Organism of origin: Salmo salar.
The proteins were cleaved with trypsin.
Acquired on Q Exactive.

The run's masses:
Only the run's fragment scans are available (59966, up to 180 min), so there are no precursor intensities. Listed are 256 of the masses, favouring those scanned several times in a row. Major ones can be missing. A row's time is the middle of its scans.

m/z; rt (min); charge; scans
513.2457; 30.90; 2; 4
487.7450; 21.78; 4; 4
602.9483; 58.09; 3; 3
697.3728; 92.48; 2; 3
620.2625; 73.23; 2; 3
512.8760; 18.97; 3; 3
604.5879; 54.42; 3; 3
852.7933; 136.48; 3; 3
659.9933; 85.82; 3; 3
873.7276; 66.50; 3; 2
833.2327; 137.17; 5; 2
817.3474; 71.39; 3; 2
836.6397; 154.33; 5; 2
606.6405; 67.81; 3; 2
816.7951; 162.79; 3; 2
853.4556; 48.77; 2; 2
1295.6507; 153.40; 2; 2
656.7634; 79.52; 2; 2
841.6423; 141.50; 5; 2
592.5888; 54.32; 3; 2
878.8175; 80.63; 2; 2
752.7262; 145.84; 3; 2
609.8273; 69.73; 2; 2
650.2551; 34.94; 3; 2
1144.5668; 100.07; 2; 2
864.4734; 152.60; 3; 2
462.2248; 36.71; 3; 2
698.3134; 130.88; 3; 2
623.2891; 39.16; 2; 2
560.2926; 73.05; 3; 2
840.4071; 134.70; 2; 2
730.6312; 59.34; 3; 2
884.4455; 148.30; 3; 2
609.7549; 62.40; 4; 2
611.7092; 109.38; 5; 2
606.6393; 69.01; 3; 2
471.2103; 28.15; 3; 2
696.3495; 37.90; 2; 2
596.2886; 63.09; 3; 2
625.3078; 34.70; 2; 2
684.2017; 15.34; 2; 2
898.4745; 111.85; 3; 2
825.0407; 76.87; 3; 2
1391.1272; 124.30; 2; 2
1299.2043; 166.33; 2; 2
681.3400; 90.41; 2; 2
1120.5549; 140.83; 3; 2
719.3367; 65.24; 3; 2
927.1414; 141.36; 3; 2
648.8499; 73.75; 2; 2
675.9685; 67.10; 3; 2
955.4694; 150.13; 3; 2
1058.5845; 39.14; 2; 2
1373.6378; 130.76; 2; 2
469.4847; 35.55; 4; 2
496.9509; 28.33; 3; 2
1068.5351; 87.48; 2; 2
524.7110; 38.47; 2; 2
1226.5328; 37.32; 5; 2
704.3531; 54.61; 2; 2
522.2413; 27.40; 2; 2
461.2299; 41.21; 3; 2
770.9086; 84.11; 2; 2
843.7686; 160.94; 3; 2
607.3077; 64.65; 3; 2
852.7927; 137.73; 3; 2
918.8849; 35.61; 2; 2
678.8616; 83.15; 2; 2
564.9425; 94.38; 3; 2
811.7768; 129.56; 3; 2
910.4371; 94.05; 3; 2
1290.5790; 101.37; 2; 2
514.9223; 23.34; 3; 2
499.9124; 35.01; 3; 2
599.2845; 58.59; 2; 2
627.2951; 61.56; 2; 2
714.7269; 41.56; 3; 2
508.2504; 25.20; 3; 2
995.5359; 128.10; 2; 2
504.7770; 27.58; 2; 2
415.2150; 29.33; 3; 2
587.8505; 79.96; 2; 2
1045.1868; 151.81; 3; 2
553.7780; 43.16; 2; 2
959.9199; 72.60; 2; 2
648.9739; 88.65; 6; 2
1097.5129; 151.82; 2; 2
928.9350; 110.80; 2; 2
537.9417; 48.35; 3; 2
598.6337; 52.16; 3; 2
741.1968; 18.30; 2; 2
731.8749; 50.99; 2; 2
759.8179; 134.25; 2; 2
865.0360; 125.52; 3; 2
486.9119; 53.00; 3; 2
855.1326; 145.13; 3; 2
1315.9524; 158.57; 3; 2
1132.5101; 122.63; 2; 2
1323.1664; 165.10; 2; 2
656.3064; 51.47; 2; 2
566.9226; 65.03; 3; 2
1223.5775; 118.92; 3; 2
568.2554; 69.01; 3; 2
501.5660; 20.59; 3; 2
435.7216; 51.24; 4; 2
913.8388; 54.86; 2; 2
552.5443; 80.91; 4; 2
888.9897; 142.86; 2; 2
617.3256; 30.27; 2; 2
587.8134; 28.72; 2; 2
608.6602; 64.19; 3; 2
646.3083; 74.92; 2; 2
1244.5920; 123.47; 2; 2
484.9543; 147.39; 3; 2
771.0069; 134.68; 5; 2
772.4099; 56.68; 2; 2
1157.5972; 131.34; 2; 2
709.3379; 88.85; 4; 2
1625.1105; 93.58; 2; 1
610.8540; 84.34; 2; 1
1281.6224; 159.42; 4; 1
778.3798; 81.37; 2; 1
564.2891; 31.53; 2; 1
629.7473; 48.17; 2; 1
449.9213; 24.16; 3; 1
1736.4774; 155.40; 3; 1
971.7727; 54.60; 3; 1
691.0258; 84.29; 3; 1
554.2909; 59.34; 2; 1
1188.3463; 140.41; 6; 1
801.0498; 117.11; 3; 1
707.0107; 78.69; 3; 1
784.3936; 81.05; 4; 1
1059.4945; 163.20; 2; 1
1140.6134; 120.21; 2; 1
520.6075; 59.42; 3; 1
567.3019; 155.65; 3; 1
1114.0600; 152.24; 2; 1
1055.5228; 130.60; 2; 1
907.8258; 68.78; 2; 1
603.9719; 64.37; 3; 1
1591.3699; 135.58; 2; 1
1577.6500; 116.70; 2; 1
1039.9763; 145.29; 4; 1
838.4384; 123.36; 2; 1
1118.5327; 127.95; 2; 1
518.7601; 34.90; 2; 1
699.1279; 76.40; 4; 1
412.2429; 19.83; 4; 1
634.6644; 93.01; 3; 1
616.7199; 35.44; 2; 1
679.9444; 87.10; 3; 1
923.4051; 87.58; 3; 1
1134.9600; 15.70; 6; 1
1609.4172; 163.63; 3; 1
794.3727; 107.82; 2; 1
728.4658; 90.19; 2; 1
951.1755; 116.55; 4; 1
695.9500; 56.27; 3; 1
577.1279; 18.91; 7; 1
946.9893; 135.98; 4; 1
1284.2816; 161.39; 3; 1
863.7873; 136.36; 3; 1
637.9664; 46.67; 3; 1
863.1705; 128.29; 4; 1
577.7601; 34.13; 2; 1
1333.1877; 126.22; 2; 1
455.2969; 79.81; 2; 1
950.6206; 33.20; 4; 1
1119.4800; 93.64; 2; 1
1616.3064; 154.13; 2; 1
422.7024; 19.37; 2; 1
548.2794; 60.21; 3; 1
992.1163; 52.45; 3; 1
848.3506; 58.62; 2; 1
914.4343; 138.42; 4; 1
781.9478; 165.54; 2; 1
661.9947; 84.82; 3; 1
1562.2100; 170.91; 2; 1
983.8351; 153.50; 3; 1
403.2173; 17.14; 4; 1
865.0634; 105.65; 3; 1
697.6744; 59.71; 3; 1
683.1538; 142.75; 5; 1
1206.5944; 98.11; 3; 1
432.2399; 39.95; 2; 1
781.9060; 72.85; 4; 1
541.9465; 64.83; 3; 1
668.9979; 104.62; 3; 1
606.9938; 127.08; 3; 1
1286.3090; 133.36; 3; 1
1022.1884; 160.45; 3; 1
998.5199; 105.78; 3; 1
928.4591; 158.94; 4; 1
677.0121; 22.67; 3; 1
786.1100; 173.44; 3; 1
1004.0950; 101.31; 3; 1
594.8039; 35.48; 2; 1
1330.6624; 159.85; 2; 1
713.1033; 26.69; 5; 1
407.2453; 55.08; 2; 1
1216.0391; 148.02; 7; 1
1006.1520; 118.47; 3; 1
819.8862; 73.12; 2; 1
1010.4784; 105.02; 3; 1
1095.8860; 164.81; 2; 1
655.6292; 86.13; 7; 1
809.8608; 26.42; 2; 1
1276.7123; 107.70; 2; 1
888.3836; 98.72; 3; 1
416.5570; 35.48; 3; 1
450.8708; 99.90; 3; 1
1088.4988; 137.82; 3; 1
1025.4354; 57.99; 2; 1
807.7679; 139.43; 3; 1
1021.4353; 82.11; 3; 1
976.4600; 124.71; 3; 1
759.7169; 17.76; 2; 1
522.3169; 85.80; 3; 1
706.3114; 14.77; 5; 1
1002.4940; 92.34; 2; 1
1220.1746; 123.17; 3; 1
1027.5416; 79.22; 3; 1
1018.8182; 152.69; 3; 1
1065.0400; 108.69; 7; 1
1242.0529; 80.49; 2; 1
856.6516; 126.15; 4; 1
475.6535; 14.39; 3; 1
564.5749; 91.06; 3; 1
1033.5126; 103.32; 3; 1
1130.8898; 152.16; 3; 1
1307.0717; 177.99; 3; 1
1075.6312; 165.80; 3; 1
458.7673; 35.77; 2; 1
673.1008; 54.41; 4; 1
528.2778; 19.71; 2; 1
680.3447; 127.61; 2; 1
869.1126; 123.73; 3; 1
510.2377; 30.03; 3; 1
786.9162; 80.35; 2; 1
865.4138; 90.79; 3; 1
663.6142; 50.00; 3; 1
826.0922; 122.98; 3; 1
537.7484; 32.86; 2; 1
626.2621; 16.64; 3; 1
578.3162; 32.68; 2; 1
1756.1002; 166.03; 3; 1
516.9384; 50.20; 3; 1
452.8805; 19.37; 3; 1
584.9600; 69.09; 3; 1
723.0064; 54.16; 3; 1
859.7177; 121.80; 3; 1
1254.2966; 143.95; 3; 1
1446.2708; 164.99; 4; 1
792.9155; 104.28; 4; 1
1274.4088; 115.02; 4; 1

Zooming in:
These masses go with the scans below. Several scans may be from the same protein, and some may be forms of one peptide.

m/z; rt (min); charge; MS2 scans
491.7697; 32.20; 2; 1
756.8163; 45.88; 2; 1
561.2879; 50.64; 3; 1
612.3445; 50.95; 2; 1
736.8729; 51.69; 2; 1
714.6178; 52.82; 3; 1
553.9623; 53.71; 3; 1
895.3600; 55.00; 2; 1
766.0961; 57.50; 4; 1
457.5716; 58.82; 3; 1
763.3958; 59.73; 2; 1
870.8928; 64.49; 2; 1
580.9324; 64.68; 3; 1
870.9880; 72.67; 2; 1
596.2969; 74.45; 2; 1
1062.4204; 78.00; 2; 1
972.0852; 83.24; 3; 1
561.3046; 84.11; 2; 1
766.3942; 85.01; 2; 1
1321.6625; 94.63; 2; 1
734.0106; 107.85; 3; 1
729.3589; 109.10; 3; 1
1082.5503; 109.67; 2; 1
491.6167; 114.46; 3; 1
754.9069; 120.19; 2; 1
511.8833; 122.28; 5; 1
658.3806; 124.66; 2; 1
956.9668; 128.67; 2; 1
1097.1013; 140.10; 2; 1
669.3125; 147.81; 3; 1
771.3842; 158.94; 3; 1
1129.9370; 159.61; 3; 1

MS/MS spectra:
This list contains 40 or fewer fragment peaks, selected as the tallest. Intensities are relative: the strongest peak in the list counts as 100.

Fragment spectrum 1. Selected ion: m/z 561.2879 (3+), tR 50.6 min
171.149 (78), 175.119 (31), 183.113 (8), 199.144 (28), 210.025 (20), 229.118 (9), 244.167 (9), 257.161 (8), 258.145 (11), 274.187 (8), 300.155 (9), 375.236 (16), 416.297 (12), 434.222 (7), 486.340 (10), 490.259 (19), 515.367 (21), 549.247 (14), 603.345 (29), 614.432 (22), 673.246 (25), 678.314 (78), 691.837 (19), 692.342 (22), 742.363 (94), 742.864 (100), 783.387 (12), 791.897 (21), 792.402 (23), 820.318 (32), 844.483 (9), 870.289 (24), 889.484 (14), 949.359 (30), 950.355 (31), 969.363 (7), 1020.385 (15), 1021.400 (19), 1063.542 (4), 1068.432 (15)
Ion assignments: y3 at 416.297; y4 at 515.367; y5 at 614.432; y7 at 889.484; y12^2+ at 691.837; y13^2+ at 742.363; y14^2+ at 791.897; b2 at 199.144; b10 at 1068.432; y14-17^2+ at 783.387; a2 at 171.149; y12^2+ isotope at 692.342; y13^2+ isotope at 742.864; y14^2+ isotope at 792.402
Suggested sequence: VVTAVEGDC(cam)DVVLRK, carrying a sodium ion in place of a proton (+21.982 Da) at an undetermined site (prob. 0.90)

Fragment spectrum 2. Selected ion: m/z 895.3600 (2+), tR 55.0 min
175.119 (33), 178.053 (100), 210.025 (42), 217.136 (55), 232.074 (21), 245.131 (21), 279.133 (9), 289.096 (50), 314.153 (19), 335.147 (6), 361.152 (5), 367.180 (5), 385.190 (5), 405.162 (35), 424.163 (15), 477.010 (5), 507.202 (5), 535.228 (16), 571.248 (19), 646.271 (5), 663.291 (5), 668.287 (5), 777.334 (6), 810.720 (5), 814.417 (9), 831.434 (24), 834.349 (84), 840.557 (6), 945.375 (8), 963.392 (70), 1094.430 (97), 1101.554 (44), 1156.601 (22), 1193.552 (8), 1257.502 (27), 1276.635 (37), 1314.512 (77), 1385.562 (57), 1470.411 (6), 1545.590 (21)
Ion assignments: y1 at 175.119; y2 at 335.147; y4 at 535.228; y5 at 663.291; y6 at 777.334; y7 at 834.349; y8 at 963.392; y9 at 1094.430; y10 at 1257.502; y11 at 1314.512; y12 at 1385.562; y13 at 1545.590; b2 at 245.131; b3 at 405.162; y5-17 at 646.271; y8-18 at 945.375; a2 at 217.136; internal-C(cam)A at 232.074; internal-C(cam)AG at 289.096
Suggested sequence: MLC(cam)AGYMEGNQEAC(cam)R (prob. 0.99)

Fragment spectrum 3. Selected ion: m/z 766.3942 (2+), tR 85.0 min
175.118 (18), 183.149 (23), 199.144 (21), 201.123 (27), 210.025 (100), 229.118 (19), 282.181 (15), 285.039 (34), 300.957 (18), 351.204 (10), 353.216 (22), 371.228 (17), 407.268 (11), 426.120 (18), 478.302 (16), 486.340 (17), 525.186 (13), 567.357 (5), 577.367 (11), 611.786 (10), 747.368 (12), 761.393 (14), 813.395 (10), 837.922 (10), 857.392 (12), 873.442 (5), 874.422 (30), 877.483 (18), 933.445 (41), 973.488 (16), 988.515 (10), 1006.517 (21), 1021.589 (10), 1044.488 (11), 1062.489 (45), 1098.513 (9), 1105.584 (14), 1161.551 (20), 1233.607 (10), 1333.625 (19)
Ion assignments: y1 at 175.118; y4 at 486.340; y6 at 761.393; y8 at 933.445; y9 at 1062.489; y10 at 1161.551; y12 at 1333.625; b2 at 199.144; b4 at 371.228; y9-18 at 1044.488; b3-18 at 282.181; b4-18 at 353.216
Suggested sequence: VVTAVEGDC(cam)DVVLR (prob. 0.99)

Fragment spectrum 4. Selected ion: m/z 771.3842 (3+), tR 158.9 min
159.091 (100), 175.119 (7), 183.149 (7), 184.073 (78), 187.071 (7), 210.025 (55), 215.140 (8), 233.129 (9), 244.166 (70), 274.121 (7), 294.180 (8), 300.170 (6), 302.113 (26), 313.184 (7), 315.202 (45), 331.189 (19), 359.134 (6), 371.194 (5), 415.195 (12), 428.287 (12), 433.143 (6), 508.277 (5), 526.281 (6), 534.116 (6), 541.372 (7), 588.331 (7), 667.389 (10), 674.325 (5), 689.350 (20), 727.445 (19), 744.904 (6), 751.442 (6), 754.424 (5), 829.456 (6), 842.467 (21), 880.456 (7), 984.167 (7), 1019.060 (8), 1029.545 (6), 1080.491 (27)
Ion assignments: y2 at 244.166; y3 at 315.202; y4 at 428.287; y5 at 541.372; y6 at 727.445; y7 at 842.467; b6 at 689.350; b9 at 1080.491; a2 at 233.129; internal-LT at 215.140; internal-WI at 300.170; internal-WD at 302.113; internal-GWD at 359.134; internal-DWI at 415.195; imm W at 159.091
Suggested sequence: YPLTVDFEDFGWDWIIAPK (prob. 0.90)

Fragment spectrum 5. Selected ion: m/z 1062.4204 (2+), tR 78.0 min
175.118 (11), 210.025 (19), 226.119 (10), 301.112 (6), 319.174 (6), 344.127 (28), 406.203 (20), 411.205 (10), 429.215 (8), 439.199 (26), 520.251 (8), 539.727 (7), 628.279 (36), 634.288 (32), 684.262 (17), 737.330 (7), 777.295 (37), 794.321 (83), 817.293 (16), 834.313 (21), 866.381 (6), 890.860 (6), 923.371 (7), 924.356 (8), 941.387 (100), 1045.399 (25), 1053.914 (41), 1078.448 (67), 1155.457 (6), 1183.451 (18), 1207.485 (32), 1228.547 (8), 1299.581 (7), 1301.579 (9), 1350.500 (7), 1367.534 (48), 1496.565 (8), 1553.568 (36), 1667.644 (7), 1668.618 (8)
Ion assignments: y1 at 175.118; y3 at 319.174; y4 at 406.203; y5 at 520.251; y6 at 634.288; y7 at 794.321; y8 at 941.387; y9 at 1078.448; y9^2+ at 539.727; y10 at 1207.485; y11 at 1367.534; y11^2+ at 684.262; y12 at 1496.565; y13 at 1553.568; y13^2+ at 777.295; y14 at 1667.644; y14^2+ at 834.313; y15^2+ at 890.860; b3 at 344.127; b6 at 628.279; b10 at 1183.451; y8-18 at 923.371; y8-17 at 924.356; y11-17 at 1350.500; b4-18 at 439.199; a10 at 1155.457; prec-17^2+ at 1053.914; internal-NGE at 301.112
Suggested sequence: C(pyrocam)LSLNGEC(cam)EHFC(cam)NNSGSR (prob. 0.70)

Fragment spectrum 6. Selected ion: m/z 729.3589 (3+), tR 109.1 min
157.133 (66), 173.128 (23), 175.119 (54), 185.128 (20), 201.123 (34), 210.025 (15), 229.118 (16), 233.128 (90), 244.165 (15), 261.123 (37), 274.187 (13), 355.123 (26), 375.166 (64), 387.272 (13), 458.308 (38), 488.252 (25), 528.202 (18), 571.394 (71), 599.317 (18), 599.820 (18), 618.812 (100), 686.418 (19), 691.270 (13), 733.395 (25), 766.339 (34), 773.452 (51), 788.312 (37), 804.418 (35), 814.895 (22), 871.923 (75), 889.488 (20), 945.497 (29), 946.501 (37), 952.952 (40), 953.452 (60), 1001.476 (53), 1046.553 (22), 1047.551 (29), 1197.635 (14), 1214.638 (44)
Ion assignments: y1 at 175.119; y2 at 274.187; y3 at 387.272; y4 at 458.308; y5 at 571.394; y6 at 686.418; y7 at 773.452; y9 at 945.497; y10 at 1046.553; y12 at 1214.638; y17^2+ at 952.952; y18^2+ at 1001.476; b2 at 185.128; a2 at 157.133; internal-PYN at 375.166; internal-IPYN at 488.252; internal-NLYD(na) at 528.202; y17^2+ isotope at 953.452; y10 isotope at 1047.551
Suggested sequence: AIPYNLYDPATGDSDIALVR plus a sodium ion in place of a proton (+21.982 Da), site not determined (prob. 0.90)

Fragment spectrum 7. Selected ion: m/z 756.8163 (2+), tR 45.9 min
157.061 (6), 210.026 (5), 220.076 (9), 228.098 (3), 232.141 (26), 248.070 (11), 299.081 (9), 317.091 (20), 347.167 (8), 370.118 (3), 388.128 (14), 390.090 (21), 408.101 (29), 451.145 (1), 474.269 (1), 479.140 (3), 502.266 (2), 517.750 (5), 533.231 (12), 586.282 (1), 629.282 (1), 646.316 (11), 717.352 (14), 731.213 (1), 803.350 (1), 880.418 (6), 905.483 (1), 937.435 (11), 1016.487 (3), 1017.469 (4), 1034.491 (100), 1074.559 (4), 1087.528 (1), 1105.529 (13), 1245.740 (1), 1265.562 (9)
Ion assignments: y2 at 232.141; y3 at 347.167; y5 at 533.231; y6 at 646.316; y7 at 717.352; y8 at 880.418; y9 at 937.435; y10 at 1034.491; y10^2+ at 517.750; y11 at 1105.529; y12 at 1265.562; b2 at 248.070; b3 at 408.101; b4 at 479.140; y10-18 at 1016.487; y10-17 at 1017.469; b3-18 at 390.090; a2 at 220.076; a4 at 451.145; internal-PGYAL at 502.266
Suggested sequence: C(cam)SC(cam)APGYALGEDGR (prob. 0.99)

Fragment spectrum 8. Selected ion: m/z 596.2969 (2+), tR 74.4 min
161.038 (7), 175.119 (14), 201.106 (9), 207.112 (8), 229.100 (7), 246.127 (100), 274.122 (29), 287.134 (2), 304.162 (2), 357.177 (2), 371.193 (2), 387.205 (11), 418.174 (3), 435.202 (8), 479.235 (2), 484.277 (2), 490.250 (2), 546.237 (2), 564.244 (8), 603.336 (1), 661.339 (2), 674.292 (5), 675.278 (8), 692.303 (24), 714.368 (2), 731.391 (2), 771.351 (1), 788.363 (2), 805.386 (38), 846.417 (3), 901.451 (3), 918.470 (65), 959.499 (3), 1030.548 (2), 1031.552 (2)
Ion assignments: y1 at 175.119; y2 at 304.162; y3 at 435.202; y4 at 564.244; y5 at 692.303; y6 at 805.386; y7 at 918.470; y8 at 1031.552; b2 at 274.122; b3 at 387.205; y2-17 at 287.134; y3-17 at 418.174; y4-18 at 546.237; y5-18 at 674.292; y5-17 at 675.278; y6-17 at 788.363; y7-17 at 901.451; a2 at 246.127; internal-LQE at 371.193; internal-LLQE at 484.277
Suggested sequence: C(cam)ILLQEMER (prob. 0.99)

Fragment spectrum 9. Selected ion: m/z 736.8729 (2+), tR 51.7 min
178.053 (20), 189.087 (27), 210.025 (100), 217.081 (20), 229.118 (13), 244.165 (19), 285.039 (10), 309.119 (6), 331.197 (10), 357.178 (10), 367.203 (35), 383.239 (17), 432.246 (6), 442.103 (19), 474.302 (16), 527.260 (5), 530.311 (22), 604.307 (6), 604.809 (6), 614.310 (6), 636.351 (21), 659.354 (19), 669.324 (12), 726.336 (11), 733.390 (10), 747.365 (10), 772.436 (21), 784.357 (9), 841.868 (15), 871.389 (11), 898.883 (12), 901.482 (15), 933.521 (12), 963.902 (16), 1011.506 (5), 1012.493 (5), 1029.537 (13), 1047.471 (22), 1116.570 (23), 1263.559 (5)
Ion assignments: y3 at 383.239; y4 at 530.311; y5 at 659.354; y6 at 772.436; y7 at 901.482; y8 at 1029.537; y9 at 1116.570; b2 at 229.118; b3 at 357.178; y10-17^2+ at 614.310; internal-IEFH at 527.260
Suggested sequence: IDQSQEIEFHVK (prob. 0.99)

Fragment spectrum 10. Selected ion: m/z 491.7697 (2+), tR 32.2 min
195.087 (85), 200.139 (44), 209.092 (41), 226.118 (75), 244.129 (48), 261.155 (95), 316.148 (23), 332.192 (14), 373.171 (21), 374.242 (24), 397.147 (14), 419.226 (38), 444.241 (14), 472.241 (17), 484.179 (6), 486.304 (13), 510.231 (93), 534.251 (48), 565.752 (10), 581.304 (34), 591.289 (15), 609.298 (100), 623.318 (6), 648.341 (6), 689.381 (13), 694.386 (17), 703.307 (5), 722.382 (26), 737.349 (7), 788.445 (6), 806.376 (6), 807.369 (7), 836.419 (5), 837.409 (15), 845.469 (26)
Ion assignments: y2 at 261.155; y3 at 374.242; y6 at 689.381; y7 at 788.445; y8 at 845.469; b2 at 195.087; b5 at 510.231; b6 at 609.298; b7 at 722.382; b8 at 836.419; y2-17 at 244.129; b6-18 at 591.289; a6 at 581.304; a7 at 694.386; internal-VTD at 316.148; internal-GVTD at 373.171
Suggested sequence: HGVTDVLNK (prob. 0.99)

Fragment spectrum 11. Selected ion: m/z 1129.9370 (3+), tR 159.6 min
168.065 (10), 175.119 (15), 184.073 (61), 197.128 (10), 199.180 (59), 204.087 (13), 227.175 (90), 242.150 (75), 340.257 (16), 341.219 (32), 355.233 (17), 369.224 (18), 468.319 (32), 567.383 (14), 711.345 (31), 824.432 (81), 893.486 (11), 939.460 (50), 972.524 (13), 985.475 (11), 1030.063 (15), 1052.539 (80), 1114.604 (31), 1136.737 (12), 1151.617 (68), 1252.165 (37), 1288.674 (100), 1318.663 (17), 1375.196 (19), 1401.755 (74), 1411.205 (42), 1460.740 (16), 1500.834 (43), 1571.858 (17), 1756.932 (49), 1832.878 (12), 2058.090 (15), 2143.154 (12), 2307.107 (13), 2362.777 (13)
Ion assignments: y1 at 175.119; y3 at 369.224; y6 at 711.345; y7 at 824.432; y8 at 939.460; y9 at 1052.539; y10 at 1151.617; y11 at 1288.674; y12 at 1401.755; y13 at 1500.834; y14 at 1571.858; y16 at 1756.932; y19 at 2058.090; y21^2+ at 1114.604; y24^2+ at 1252.165; y26^2+ at 1375.196; b2 at 227.175; b3 at 340.257; b4 at 468.319; b5 at 567.383; a2 at 199.180; internal-LQ at 242.150; internal-LQV at 341.219; internal-ILQ at 355.233
Suggested sequence: LILQVADMSGMGLTSLANAVIHVIDINNNPPR selected as M+1 (prob. 0.99)

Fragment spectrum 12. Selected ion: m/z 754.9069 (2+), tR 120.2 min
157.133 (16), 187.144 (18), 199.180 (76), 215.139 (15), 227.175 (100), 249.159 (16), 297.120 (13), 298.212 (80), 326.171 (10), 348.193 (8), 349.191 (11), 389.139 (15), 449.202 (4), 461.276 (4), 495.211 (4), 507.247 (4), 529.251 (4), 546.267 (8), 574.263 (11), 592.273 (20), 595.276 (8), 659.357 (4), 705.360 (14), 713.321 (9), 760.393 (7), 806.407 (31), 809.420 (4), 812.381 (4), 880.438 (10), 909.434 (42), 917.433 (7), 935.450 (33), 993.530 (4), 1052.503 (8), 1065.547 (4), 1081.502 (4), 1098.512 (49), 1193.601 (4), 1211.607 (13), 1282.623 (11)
Ion assignments: none
Suggested sequence: no confident match

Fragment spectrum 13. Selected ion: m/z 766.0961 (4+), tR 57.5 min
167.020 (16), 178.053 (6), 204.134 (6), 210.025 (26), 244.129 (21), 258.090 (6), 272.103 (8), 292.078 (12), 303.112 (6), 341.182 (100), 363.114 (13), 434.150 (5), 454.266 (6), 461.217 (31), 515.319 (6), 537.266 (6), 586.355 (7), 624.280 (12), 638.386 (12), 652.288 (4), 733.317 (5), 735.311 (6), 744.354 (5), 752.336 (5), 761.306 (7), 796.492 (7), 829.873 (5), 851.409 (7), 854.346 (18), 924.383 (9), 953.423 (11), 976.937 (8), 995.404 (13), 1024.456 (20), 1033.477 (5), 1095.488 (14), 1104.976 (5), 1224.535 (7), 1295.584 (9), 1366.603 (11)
Ion assignments: y2 at 204.134; y4 at 461.217; y5 at 624.280; y6 at 752.336; y7 at 851.409; b7 at 761.306; b9 at 995.404; b20^2+ at 1104.976; y6-17 at 735.311; y9-17 at 1033.477; y18-17^2+ at 1024.456; b2-17 at 272.103
Suggested sequence: KC(cam)SC(cam)APGYALGEDGRQC(cam)VAQVQYPC(cam)GK selected as M+2 (prob. 0.80)

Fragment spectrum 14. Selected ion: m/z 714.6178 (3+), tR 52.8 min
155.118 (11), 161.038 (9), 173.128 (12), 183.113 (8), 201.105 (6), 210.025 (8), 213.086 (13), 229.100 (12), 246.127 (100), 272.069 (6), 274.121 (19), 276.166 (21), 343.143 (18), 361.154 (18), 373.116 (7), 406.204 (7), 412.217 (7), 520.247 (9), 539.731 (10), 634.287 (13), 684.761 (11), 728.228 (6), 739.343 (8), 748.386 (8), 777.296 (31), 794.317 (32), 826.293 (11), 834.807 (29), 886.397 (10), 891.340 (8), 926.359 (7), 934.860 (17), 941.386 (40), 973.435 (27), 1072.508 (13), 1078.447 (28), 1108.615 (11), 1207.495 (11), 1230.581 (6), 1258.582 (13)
Ion assignments: y4 at 406.204; y5 at 520.247; y6 at 634.287; y7 at 794.317; y8 at 941.386; y9 at 1078.447; y9^2+ at 539.731; y10 at 1207.495; y13^2+ at 777.296; y14^2+ at 834.807; y16^2+ at 934.860; b2 at 274.121; b3 at 361.154; y14-17^2+ at 826.293; y16-17^2+ at 926.359; b3-18 at 343.143; a2 at 246.127
Suggested sequence: C(cam)LSLN(deam)GEC(cam)EHFC(cam)NNSGSR (prob. 0.98)

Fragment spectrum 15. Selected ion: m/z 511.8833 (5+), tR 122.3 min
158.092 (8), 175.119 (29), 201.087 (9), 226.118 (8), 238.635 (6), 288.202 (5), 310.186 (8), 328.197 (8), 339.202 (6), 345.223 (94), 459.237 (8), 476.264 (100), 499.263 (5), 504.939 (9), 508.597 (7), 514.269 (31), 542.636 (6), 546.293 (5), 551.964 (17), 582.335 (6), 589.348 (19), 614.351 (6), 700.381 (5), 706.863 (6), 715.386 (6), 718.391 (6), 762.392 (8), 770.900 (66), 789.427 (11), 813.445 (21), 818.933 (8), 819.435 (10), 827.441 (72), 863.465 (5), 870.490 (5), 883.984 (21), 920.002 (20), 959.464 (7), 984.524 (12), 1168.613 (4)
Ion assignments: y1 at 175.119; y2 at 288.202; b4 at 476.264; b4^2+ at 238.635; b5 at 589.348; b9^2+ at 546.293; b13^2+ at 789.427; y1-17 at 158.092; b4-17 at 459.237
Suggested sequence: (+26)-VHVNLLLM(ox)EARMQAELLYTLR (prob. 0.20) or (+26)-VHVNLLLMEARM(ox)QAELLYTLR (prob. 0.20)
The fragments leave the site open.

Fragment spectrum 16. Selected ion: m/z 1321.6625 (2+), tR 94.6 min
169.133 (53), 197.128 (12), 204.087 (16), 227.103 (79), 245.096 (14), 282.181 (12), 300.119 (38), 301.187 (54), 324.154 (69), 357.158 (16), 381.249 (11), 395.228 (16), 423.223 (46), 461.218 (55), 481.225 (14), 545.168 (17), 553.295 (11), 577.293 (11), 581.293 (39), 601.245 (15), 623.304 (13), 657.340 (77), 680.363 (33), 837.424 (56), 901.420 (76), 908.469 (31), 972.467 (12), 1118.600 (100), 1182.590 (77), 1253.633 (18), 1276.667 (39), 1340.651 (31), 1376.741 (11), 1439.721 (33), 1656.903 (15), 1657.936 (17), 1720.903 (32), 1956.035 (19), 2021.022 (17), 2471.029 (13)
Ion assignments: y3 at 301.187; y4 at 461.218; y6 at 657.340; y8 at 901.420; y9 at 972.467; y11 at 1182.590; y12 at 1253.633; y13 at 1340.651; y14 at 1439.721; y17 at 1720.903; b6 at 623.304; y8-64 at 837.424; y9-64 at 908.469; y11-64 at 1118.600; y13-64 at 1276.667; y17-64 at 1656.903; internal-PAI at 282.181; internal-PDS at 300.119; internal-PEP at 324.154; internal-PVC(cam) at 357.158; internal-PAIV at 381.249; internal-PEPV at 423.223; internal-PDSPAI at 581.293; internal-PM(ox)PVC(cam) at 601.245
Suggested sequence: EAPEPVPDSPAIVSAPLAPM(ox)PVC(cam)PGK (prob. 0.90)

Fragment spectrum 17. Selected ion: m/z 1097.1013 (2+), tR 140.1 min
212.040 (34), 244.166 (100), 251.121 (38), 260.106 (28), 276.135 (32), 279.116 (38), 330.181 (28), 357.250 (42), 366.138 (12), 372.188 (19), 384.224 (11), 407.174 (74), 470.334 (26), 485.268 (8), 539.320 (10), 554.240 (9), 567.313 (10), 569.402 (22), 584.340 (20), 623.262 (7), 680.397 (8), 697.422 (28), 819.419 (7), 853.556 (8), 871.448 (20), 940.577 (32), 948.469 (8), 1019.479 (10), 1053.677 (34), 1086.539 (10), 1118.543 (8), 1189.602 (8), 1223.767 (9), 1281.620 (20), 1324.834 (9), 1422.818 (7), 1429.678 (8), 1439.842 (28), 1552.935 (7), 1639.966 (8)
Ion assignments: y2 at 244.166; y3 at 357.250; y4 at 470.334; y5 at 569.402; y8 at 853.556; y9 at 940.577; y10 at 1053.677; y12 at 1223.767; y13 at 1324.834; y14 at 1439.842; y15 at 1552.935; y16 at 1639.966; b2 at 279.116; b3 at 407.174; b4 at 554.240; y14-17 at 1422.818; b5-18 at 623.262; a2 at 251.121; internal-MQ at 260.106; internal-QF at 276.135; internal-LSGN at 372.188; internal-GNIV at 384.224
Suggested sequence: FMQFSLDTGILSGNIVILPK (prob. 0.99)

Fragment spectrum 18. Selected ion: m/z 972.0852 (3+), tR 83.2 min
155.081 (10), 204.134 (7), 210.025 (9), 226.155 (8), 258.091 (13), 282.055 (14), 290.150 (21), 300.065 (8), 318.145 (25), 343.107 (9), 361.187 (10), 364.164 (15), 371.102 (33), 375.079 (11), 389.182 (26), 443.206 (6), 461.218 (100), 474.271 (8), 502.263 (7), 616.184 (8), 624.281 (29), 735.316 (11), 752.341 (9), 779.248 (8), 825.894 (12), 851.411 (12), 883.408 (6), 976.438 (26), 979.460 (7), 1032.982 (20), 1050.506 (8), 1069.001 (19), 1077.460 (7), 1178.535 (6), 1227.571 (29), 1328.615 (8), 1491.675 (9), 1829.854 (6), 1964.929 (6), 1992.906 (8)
Ion assignments: y2 at 204.134; y3 at 364.164; y4 at 461.218; y5 at 624.281; y6 at 752.341; y7 at 851.411; y8 at 979.460; y9 at 1050.506; y14^2+ at 825.894; y15^2+ at 883.408; y17^2+ at 976.438; y18^2+ at 1032.982; y21^2+ at 1178.535; b6 at 616.184; b7 at 779.248; y4-18 at 443.206; y6-17 at 735.316; internal-PG at 155.081; internal-PC(cam) at 258.091; internal-PGY at 318.145; internal-QYP at 389.182; internal-PGYAL at 502.263
Suggested sequence: C(pyrocam)SC(cam)APGYALGEDGRQC(cam)VAQVQYPC(cam)GK (prob. 0.70)

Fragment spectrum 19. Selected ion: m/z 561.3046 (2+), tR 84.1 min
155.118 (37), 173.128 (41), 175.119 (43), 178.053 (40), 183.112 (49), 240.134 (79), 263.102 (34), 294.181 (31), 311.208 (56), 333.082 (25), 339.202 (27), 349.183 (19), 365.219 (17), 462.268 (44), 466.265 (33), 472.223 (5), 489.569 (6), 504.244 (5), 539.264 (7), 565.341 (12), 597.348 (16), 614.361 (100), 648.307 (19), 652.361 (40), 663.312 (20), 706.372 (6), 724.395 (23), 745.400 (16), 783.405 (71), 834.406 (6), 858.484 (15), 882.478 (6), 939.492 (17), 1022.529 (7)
Ion assignments: y2 at 294.181; y3 at 365.219; y4 at 466.265; y6 at 652.361; y7 at 783.405; y8 at 882.478; y9 at 939.492; b2 at 183.112; b3 at 240.134; b4 at 339.202; b6-18 at 539.264; a2 at 155.118; a4 at 311.208
Suggested sequence: (+26)-VGGVMSVTAFK (prob. 0.85)

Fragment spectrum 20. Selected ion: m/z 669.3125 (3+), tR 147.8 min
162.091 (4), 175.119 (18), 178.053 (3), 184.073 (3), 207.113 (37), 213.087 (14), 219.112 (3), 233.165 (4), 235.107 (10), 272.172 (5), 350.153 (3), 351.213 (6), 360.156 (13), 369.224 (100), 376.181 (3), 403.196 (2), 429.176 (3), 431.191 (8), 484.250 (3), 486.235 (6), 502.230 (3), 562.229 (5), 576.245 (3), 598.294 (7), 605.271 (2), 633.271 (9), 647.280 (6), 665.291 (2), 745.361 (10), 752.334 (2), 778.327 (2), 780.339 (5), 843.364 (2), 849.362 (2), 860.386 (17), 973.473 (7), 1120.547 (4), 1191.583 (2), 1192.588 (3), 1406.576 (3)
Ion assignments: y1 at 175.119; y2 at 272.172; y3 at 369.224; y4 at 484.250; y5 at 598.294; y6 at 745.361; y7 at 860.386; y8 at 973.473; y9 at 1120.547; y10 at 1191.583; b2 at 235.107; b6 at 665.291; y3-18 at 351.213; y7-17 at 843.364; b4-18 at 429.176; b5-18 at 576.245; b6-18 at 647.280; a2 at 207.113; internal-PD at 213.087; internal-FA at 219.112; internal-FPD at 360.156; internal-PDFA at 431.191; y10 isotope at 1192.588
Suggested sequence: SFPDFAM(ox)AFLDFNDPPR selected as M+3 (prob. 0.99)

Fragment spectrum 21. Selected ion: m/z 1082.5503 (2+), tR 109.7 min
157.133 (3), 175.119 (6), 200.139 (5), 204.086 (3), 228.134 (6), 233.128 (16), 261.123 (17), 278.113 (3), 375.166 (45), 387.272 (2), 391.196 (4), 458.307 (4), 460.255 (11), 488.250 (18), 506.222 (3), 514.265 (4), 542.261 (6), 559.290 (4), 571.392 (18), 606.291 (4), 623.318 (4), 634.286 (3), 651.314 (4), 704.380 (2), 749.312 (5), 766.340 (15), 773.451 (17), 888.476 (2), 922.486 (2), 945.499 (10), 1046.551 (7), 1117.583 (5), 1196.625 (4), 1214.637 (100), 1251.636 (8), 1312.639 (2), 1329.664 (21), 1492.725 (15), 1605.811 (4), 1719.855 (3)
Against scan 6, this peptide measures about 21.97 Da lighter. The peaks in common include that scan's y1, y3, y4, y5, y7, y9, y10 and y12.
Ion assignments: y1 at 175.119; y3 at 387.272; y4 at 458.307; y5 at 571.392; y7 at 773.451; y8 at 888.476; y9 at 945.499; y10 at 1046.551; y11 at 1117.583; y12 at 1214.637; y13 at 1329.664; y14 at 1492.725; y15 at 1605.811; y16 at 1719.855; b5 at 559.290; y12-18 at 1196.625; y13-17 at 1312.639; b5-17 at 542.261; a2 at 157.133; internal-NL-28 at 200.139; internal-NL at 228.134; internal-PY-28 at 233.128; internal-PY at 261.123; internal-YN at 278.113; internal-PYN at 375.166; internal-YNL at 391.196; internal-IPYN at 488.250; internal-NLYD at 506.222; internal-PYNLY at 651.314; internal-PYNLYD at 766.340
Suggested sequence: AIPYNLYDPATGDSDIALVR (prob. 0.99)

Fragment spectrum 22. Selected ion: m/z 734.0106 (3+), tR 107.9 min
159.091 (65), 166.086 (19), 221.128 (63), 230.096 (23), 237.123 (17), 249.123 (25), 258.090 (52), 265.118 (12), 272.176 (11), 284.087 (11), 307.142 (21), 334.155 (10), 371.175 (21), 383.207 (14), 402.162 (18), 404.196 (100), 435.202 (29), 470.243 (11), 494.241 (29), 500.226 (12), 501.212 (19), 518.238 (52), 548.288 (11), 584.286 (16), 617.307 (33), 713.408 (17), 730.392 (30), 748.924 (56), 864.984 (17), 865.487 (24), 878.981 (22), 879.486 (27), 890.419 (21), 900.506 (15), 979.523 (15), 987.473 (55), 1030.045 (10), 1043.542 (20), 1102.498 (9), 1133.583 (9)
Ion assignments: y2 at 307.142; y3 at 404.196; y4 at 518.238; y5 at 617.307; y6 at 730.392; y7 at 890.419; y8 at 987.473; y8^2+ at 494.241; y9 at 1102.498; b2 at 249.123; b3 at 435.202; b4 at 548.288; y4-18 at 500.226; y4-17 at 501.212; a2 at 221.128; internal-PC(cam)-28 at 230.096; internal-TY-28 at 237.123; internal-PC(cam) at 258.090; internal-TY at 265.118; internal-FW at 334.155; internal-PC(cam)L at 371.175; internal-TGQD at 402.162; internal-PC(cam)LV at 470.243; internal-PC(cam)LVN at 584.286; imm W at 159.091
Suggested sequence: TFWLTYTGQDPC(cam)LVNPC(cam)K (prob. 0.99)

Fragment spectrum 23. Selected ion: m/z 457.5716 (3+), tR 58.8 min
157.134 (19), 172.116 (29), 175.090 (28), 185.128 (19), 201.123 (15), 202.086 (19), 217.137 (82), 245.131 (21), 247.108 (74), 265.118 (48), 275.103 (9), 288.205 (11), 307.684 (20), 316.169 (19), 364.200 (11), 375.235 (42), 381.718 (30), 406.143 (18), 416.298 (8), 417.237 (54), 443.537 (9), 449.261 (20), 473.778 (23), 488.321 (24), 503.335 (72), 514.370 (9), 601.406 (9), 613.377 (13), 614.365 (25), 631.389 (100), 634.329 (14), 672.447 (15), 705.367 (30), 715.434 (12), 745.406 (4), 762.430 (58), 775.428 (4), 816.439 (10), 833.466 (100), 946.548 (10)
Ion assignments: y3 at 416.298; y4 at 503.335; y5 at 631.389; y6 at 762.430; y6^2+ at 381.718; y7 at 833.466; y7^2+ at 417.237; y8 at 946.548; y8^2+ at 473.778; y5-18 at 613.377; y5-17 at 614.365; y5-17^2+ at 307.684; y6-17 at 745.406; y7-17 at 816.439; b2-18 at 275.103; b3-18 at 406.143; a2 at 265.118; internal-IA-28 at 157.134; internal-IA at 185.128; internal-SL at 201.123; internal-MI-28 at 217.137; internal-MI at 245.131; internal-MIA at 316.169
Suggested sequence: EYMIAMQSLRK selected as M+1 (prob. 0.90)

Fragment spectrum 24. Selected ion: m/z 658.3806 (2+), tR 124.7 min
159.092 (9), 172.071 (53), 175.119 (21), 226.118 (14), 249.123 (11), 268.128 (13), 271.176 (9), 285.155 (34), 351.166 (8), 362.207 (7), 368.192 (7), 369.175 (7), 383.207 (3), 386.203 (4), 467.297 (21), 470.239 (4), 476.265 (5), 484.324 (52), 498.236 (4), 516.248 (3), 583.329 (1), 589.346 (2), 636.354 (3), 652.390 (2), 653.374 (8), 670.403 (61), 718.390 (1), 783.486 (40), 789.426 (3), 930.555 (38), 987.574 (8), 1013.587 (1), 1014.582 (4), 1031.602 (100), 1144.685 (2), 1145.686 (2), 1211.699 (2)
Ion assignments: y1 at 175.119; y4 at 484.324; y5 at 670.403; y6 at 783.486; y7 at 930.555; y8 at 1031.602; y9 at 1144.685; b2 at 172.071; b3 at 285.155; b4 at 386.203; y2-17 at 271.176; y4-17 at 467.297; y5-17 at 653.374; y8-18 at 1013.587; y8-17 at 1014.582; b3-17 at 268.128; b4-18 at 368.192; b4-17 at 369.175; b5-17 at 516.248; internal-TF at 249.123; internal-ITF at 362.207; internal-WPV at 383.207; imm W at 159.092; y9 isotope at 1145.686
Suggested sequence: NGITFLWPVLR (prob. 0.99)

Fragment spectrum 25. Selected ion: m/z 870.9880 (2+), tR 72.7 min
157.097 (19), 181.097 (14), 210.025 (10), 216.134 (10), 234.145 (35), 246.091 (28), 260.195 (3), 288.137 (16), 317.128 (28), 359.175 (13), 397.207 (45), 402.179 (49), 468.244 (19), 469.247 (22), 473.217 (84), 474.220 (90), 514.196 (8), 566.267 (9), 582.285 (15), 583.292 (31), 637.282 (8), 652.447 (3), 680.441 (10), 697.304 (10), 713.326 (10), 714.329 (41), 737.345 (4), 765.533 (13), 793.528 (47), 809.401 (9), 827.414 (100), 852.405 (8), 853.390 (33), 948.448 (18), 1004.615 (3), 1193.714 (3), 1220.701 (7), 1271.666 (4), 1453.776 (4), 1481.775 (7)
Ion assignments: y2 at 260.195; y6 at 737.345; y8 at 948.448; y11 at 1271.666; b6 at 680.441; b7 at 793.528; b9 at 1004.615; b11 at 1220.701; b13 at 1481.775; y13-18 at 1453.776; a6 at 652.447; a7 at 765.533
Suggested sequence: RLTVPILPNSEC(cam)TLK (prob. 0.90)

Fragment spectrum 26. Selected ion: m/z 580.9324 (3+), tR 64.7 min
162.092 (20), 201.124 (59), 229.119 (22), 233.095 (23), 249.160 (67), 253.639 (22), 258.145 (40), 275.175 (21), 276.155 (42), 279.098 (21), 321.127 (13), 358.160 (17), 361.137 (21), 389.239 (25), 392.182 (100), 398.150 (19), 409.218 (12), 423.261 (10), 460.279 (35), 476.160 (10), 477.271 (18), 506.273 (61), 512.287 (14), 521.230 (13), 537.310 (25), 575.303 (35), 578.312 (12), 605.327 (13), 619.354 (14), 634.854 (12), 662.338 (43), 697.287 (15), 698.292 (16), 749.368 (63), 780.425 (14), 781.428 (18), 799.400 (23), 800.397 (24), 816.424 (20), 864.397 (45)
Ion assignments: y2 at 276.155; y3 at 389.239; y4 at 460.279; y5 at 575.303; y6 at 662.338; y7 at 749.368; y8 at 864.397; b3 at 392.182; y2-18 at 258.145; a2 at 249.160; internal-DI-28 at 201.124; internal-DI at 229.119; internal-YD at 279.098; internal-DIE at 358.160; internal-SSDA at 361.137
Suggested sequence: LYDIENEDSSDAIEK (prob. 0.75)

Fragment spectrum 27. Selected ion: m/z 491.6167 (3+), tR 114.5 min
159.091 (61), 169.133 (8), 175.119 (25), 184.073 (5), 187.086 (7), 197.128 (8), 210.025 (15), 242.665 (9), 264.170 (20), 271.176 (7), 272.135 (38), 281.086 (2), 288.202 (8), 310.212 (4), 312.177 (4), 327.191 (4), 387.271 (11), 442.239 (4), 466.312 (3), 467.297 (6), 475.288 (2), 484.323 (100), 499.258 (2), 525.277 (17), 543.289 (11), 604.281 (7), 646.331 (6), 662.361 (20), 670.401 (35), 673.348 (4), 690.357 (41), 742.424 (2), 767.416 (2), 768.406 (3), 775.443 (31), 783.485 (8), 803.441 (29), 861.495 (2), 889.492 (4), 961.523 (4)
Against scan 24, the neutral mass is about 157.08 Da heavier. Recurring here: scan 24's y1, y4, y5 and y6. Moved by the same mass: scan 24's b3 to 442.239 (b4 here), b4 to 543.289 (b5 here).
Ion assignments: y1 at 175.119; y2 at 288.202; y3 at 387.271; y4 at 484.323; y4^2+ at 242.665; y5 at 670.401; y6 at 783.485; b2 at 272.135; b4 at 442.239; b5 at 543.289; b6 at 690.357; b7 at 803.441; y2-17 at 271.176; y4-18 at 466.312; y4-17 at 467.297; y5-17^2+ at 327.191; b5-18 at 525.277; a6 at 662.361; a7 at 775.443; internal-PV-28 at 169.133; internal-PV at 197.128; internal-PVL at 310.212; internal-ITFL at 475.288; imm W at 159.091
Suggested sequence: RN(deam)GITFLWPVLR (prob. 0.98)

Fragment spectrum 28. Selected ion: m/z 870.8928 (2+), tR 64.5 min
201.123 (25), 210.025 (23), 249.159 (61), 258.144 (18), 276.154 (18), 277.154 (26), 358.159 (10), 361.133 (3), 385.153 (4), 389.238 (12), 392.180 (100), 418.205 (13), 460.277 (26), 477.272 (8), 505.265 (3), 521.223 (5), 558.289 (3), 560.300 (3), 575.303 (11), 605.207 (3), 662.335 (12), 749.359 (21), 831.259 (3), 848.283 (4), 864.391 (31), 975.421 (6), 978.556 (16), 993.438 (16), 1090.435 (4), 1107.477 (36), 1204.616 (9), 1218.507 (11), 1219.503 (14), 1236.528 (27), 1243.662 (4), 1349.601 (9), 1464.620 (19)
Ion assignments: y2 at 276.154; y3 at 389.238; y4 at 460.277; y5 at 575.303; y6 at 662.335; y7 at 749.359; y8 at 864.391; y9 at 993.438; y10 at 1107.477; y11 at 1236.528; y12 at 1349.601; y13 at 1464.620; b2 at 277.154; b3 at 392.180; b4 at 505.265; y2-18 at 258.144; y9-18 at 975.421; y11-18 at 1218.507; y11-17 at 1219.503; a2 at 249.159; a4 at 477.272; internal-DIE at 358.159; internal-SSDA at 361.133; internal-YDIE at 521.223
Suggested sequence: LYDIENEDSSDAIEK (prob. 0.75)

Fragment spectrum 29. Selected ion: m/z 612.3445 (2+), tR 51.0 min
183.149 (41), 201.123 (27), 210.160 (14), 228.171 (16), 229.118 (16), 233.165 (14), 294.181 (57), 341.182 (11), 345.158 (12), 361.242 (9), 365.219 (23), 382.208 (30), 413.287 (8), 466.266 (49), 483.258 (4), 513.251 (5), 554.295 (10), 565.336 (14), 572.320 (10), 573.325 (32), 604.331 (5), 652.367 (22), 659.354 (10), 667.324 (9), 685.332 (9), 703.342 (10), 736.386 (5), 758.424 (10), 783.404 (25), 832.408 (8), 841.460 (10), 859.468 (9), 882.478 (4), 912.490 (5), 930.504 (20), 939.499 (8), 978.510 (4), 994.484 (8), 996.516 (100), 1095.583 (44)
Against scan 19, this peptide measures about 102.08 Da heavier. The peaks in common include scan 19's y2, y3, y4, y6, y7, y8 and y9.
Ion assignments: y2 at 294.181; y3 at 365.219; y4 at 466.266; y5 at 565.336; y6 at 652.367; y7 at 783.404; y8 at 882.478; y9 at 939.499; y10 at 996.516; y11 at 1095.583; b2 at 228.171; b6 at 572.320; b7 at 659.354; b8 at 758.424; b9 at 859.468; b10 at 930.504; y10-18 at 978.510; b2-18 at 210.160; b9-18 at 841.460; b10-18 at 912.490; internal-VT at 201.123; internal-GGVM at 345.158
Suggested sequence: KVGGVMSVTAFK (prob. 0.99)

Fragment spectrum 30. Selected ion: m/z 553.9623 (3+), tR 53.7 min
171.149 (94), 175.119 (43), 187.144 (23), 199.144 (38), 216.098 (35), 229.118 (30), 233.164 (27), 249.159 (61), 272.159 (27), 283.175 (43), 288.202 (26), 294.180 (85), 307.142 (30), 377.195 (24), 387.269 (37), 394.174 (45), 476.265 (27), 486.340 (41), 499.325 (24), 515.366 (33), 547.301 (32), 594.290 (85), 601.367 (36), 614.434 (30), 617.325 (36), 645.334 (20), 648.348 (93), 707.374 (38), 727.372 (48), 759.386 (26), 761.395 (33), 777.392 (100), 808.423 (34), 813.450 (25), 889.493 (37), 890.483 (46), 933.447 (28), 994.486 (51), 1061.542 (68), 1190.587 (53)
Relative to scan 1, the neutral mass is about 21.98 Da lighter. Recurring here: that scan's b2, y4, y5 and y7.
Ion assignments: y4 at 515.366; y5 at 614.434; y7 at 889.493; y9 at 1061.542; y10 at 1190.587; y11^2+ at 645.334; b2 at 199.144; a2 at 171.149; internal-VTA at 272.159
Suggested sequence: VVTAVEGDC(cam)DVVLRK (prob. 0.99)

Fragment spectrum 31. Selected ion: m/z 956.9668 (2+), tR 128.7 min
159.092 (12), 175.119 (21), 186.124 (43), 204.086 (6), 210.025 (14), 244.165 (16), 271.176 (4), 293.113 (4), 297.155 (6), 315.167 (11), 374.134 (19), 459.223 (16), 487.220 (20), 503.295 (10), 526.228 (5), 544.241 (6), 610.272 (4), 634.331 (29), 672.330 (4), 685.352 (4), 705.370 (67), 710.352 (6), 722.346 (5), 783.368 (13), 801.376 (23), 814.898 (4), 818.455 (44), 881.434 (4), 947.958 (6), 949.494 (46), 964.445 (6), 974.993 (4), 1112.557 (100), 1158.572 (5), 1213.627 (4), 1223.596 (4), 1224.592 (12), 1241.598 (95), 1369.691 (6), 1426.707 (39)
Ion assignments: none
Suggested sequence: no peptide assigned

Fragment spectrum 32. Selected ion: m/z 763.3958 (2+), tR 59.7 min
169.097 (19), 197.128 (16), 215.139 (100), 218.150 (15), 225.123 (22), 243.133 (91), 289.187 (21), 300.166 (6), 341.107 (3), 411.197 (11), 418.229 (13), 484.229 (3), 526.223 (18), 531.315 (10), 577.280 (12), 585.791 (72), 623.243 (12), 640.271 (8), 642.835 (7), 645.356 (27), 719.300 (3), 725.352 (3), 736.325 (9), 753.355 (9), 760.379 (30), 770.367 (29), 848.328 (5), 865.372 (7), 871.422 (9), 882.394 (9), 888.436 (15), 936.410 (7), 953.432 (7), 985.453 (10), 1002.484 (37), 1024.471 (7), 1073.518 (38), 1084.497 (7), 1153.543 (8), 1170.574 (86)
Ion assignments: y2 at 218.150; y3 at 289.187; y4 at 418.229; y5 at 531.315; y6 at 645.356; y7 at 760.379; y8 at 888.436; y9 at 1002.484; y10 at 1073.518; y11 at 1170.574; y11^2+ at 585.791; b2 at 243.133; y8-17 at 871.422; y9-17 at 985.453; y11-17 at 1153.543; y11-17^2+ at 577.280; b2-18 at 225.123; a2 at 215.139; internal-PA at 169.097; internal-PANQ at 411.197; internal-PANQD at 526.223; internal-PANQDN at 640.271
Suggested sequence: ELLPANQDNLEAAK (prob. 0.99)

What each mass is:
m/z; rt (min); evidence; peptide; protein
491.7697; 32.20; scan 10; HGVTDVLNK; Lipocalin (A0A1S3QB59)
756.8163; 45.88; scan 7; C(cam)SC(cam)APGYALGEDGR; f7i
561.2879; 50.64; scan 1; VVTAVEGDC(cam)DVVLRK, carrying a sodium ion in place of a proton (+21.982 Da) at an undetermined site; ahsg2
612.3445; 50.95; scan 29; KVGGVMSVTAFK; ahsg2
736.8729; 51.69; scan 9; IDQSQEIEFHVK; Inter-alpha-trypsin inhibitor heavy chain H3 isoform X1 (A0A1S3L906)
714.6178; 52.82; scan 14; C(cam)LSLN(deam)GEC(cam)EHFC(cam)NNSGSR; f7i
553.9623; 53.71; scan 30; VVTAVEGDC(cam)DVVLRK; ahsg2
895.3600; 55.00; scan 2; MLC(cam)AGYMEGNQEAC(cam)R; f7i
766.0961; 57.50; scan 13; KC(cam)SC(cam)APGYALGEDGRQC(cam)VAQVQYPC(cam)GK selected as M+2 (uncertain); f7i, if the peptide is right
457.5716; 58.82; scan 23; EYMIAMQSLRK selected as M+1; tf1 (or a close relative)
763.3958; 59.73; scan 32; ELLPANQDNLEAAK; Inter-alpha-trypsin inhibitor heavy chain H3 isoform X1 (A0A1S3L906)
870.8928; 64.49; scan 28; LYDIENEDSSDAIEK (uncertain); -
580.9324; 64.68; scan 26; LYDIENEDSSDAIEK (uncertain); -
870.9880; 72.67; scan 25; RLTVPILPNSEC(cam)TLK; f7i
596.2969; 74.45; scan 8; C(cam)ILLQEMER; apom
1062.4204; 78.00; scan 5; C(pyrocam)LSLNGEC(cam)EHFC(cam)NNSGSR (uncertain); f7i, if the peptide is right
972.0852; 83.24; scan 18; C(pyrocam)SC(cam)APGYALGEDGRQC(cam)VAQVQYPC(cam)GK (uncertain); f7i, if the peptide is right
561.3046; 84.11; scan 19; (+26)-VGGVMSVTAFK; ahsg2
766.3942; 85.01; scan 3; VVTAVEGDC(cam)DVVLR; ahsg2
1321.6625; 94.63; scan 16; EAPEPVPDSPAIVSAPLAPM(ox)PVC(cam)PGK; ahsg2
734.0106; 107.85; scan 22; TFWLTYTGQDPC(cam)LVNPC(cam)K; f7i
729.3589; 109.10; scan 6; AIPYNLYDPATGDSDIALVR + a sodium ion in place of a proton (+21.982 Da) (site open); f7i
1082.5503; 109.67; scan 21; AIPYNLYDPATGDSDIALVR; f7i
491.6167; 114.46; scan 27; RN(deam)GITFLWPVLR; Inter-alpha-trypsin inhibitor heavy chain H3 isoform X1 (A0A1S3L906)
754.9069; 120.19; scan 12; unknown; -
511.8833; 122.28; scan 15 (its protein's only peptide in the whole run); (+26)-VHVNLLLM(ox)EARMQAELLYTLR (only a guess); Sestrin-3 isoform X1 (A0ABM3EPM7), if the peptide is right (rests on one peptide)
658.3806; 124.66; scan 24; NGITFLWPVLR; Inter-alpha-trypsin inhibitor heavy chain H3 isoform X1 (A0A1S3L906)
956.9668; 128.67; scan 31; unknown; -
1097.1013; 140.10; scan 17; FMQFSLDTGILSGNIVILPK; Lipocalin (A0A1S3QB59)
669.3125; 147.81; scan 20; SFPDFAM(ox)AFLDFNDPPR selected as M+3; Inter-alpha-trypsin inhibitor heavy chain H3 isoform X1 (A0A1S3L906)
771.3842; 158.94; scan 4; YPLTVDFEDFGWDWIIAPK; GDF-8
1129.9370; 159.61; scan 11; LILQVADMSGMGLTSLANAVIHVIDINNNPPR selected as M+1; Cadherin-15 (A0A1S3PTJ3)

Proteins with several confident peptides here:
- Scans 1, 3, 16, 19, 29 and 30: 5 peptides of Alpha-2-HS-glycoprotein 2 (ahsg2, A0A1S3R078). These scans cover residues 105-130 and 349-374 of its 378 residues.
- Scans 2, 6, 7, 14, 21, 22 and 25: 6 peptides of Coagulation factor VIIi (f7i, A0ABM3D8P3). These scans cover residues 76-93, 128-145, 148-161, 262-281, 343-357 and 366-380 of its 480 residues. Scans 5, 13 and 18 may belong here too.
- Scans 9, 20, 24, 27 and 32: 5 peptides of Inter-alpha-trypsin inhibitor heavy chain H3 isoform X1 (LOC106565161, A0A1S3L906). These scans cover residues 58-69, 322-335, 669-685 and 820-831 of its 908 residues.
- Scans 10 and 17: 2 peptides of Lipocalin (LOC106590529, A0A1S3QB59). These scans cover residues 131-139 and 155-174 of its 181 residues.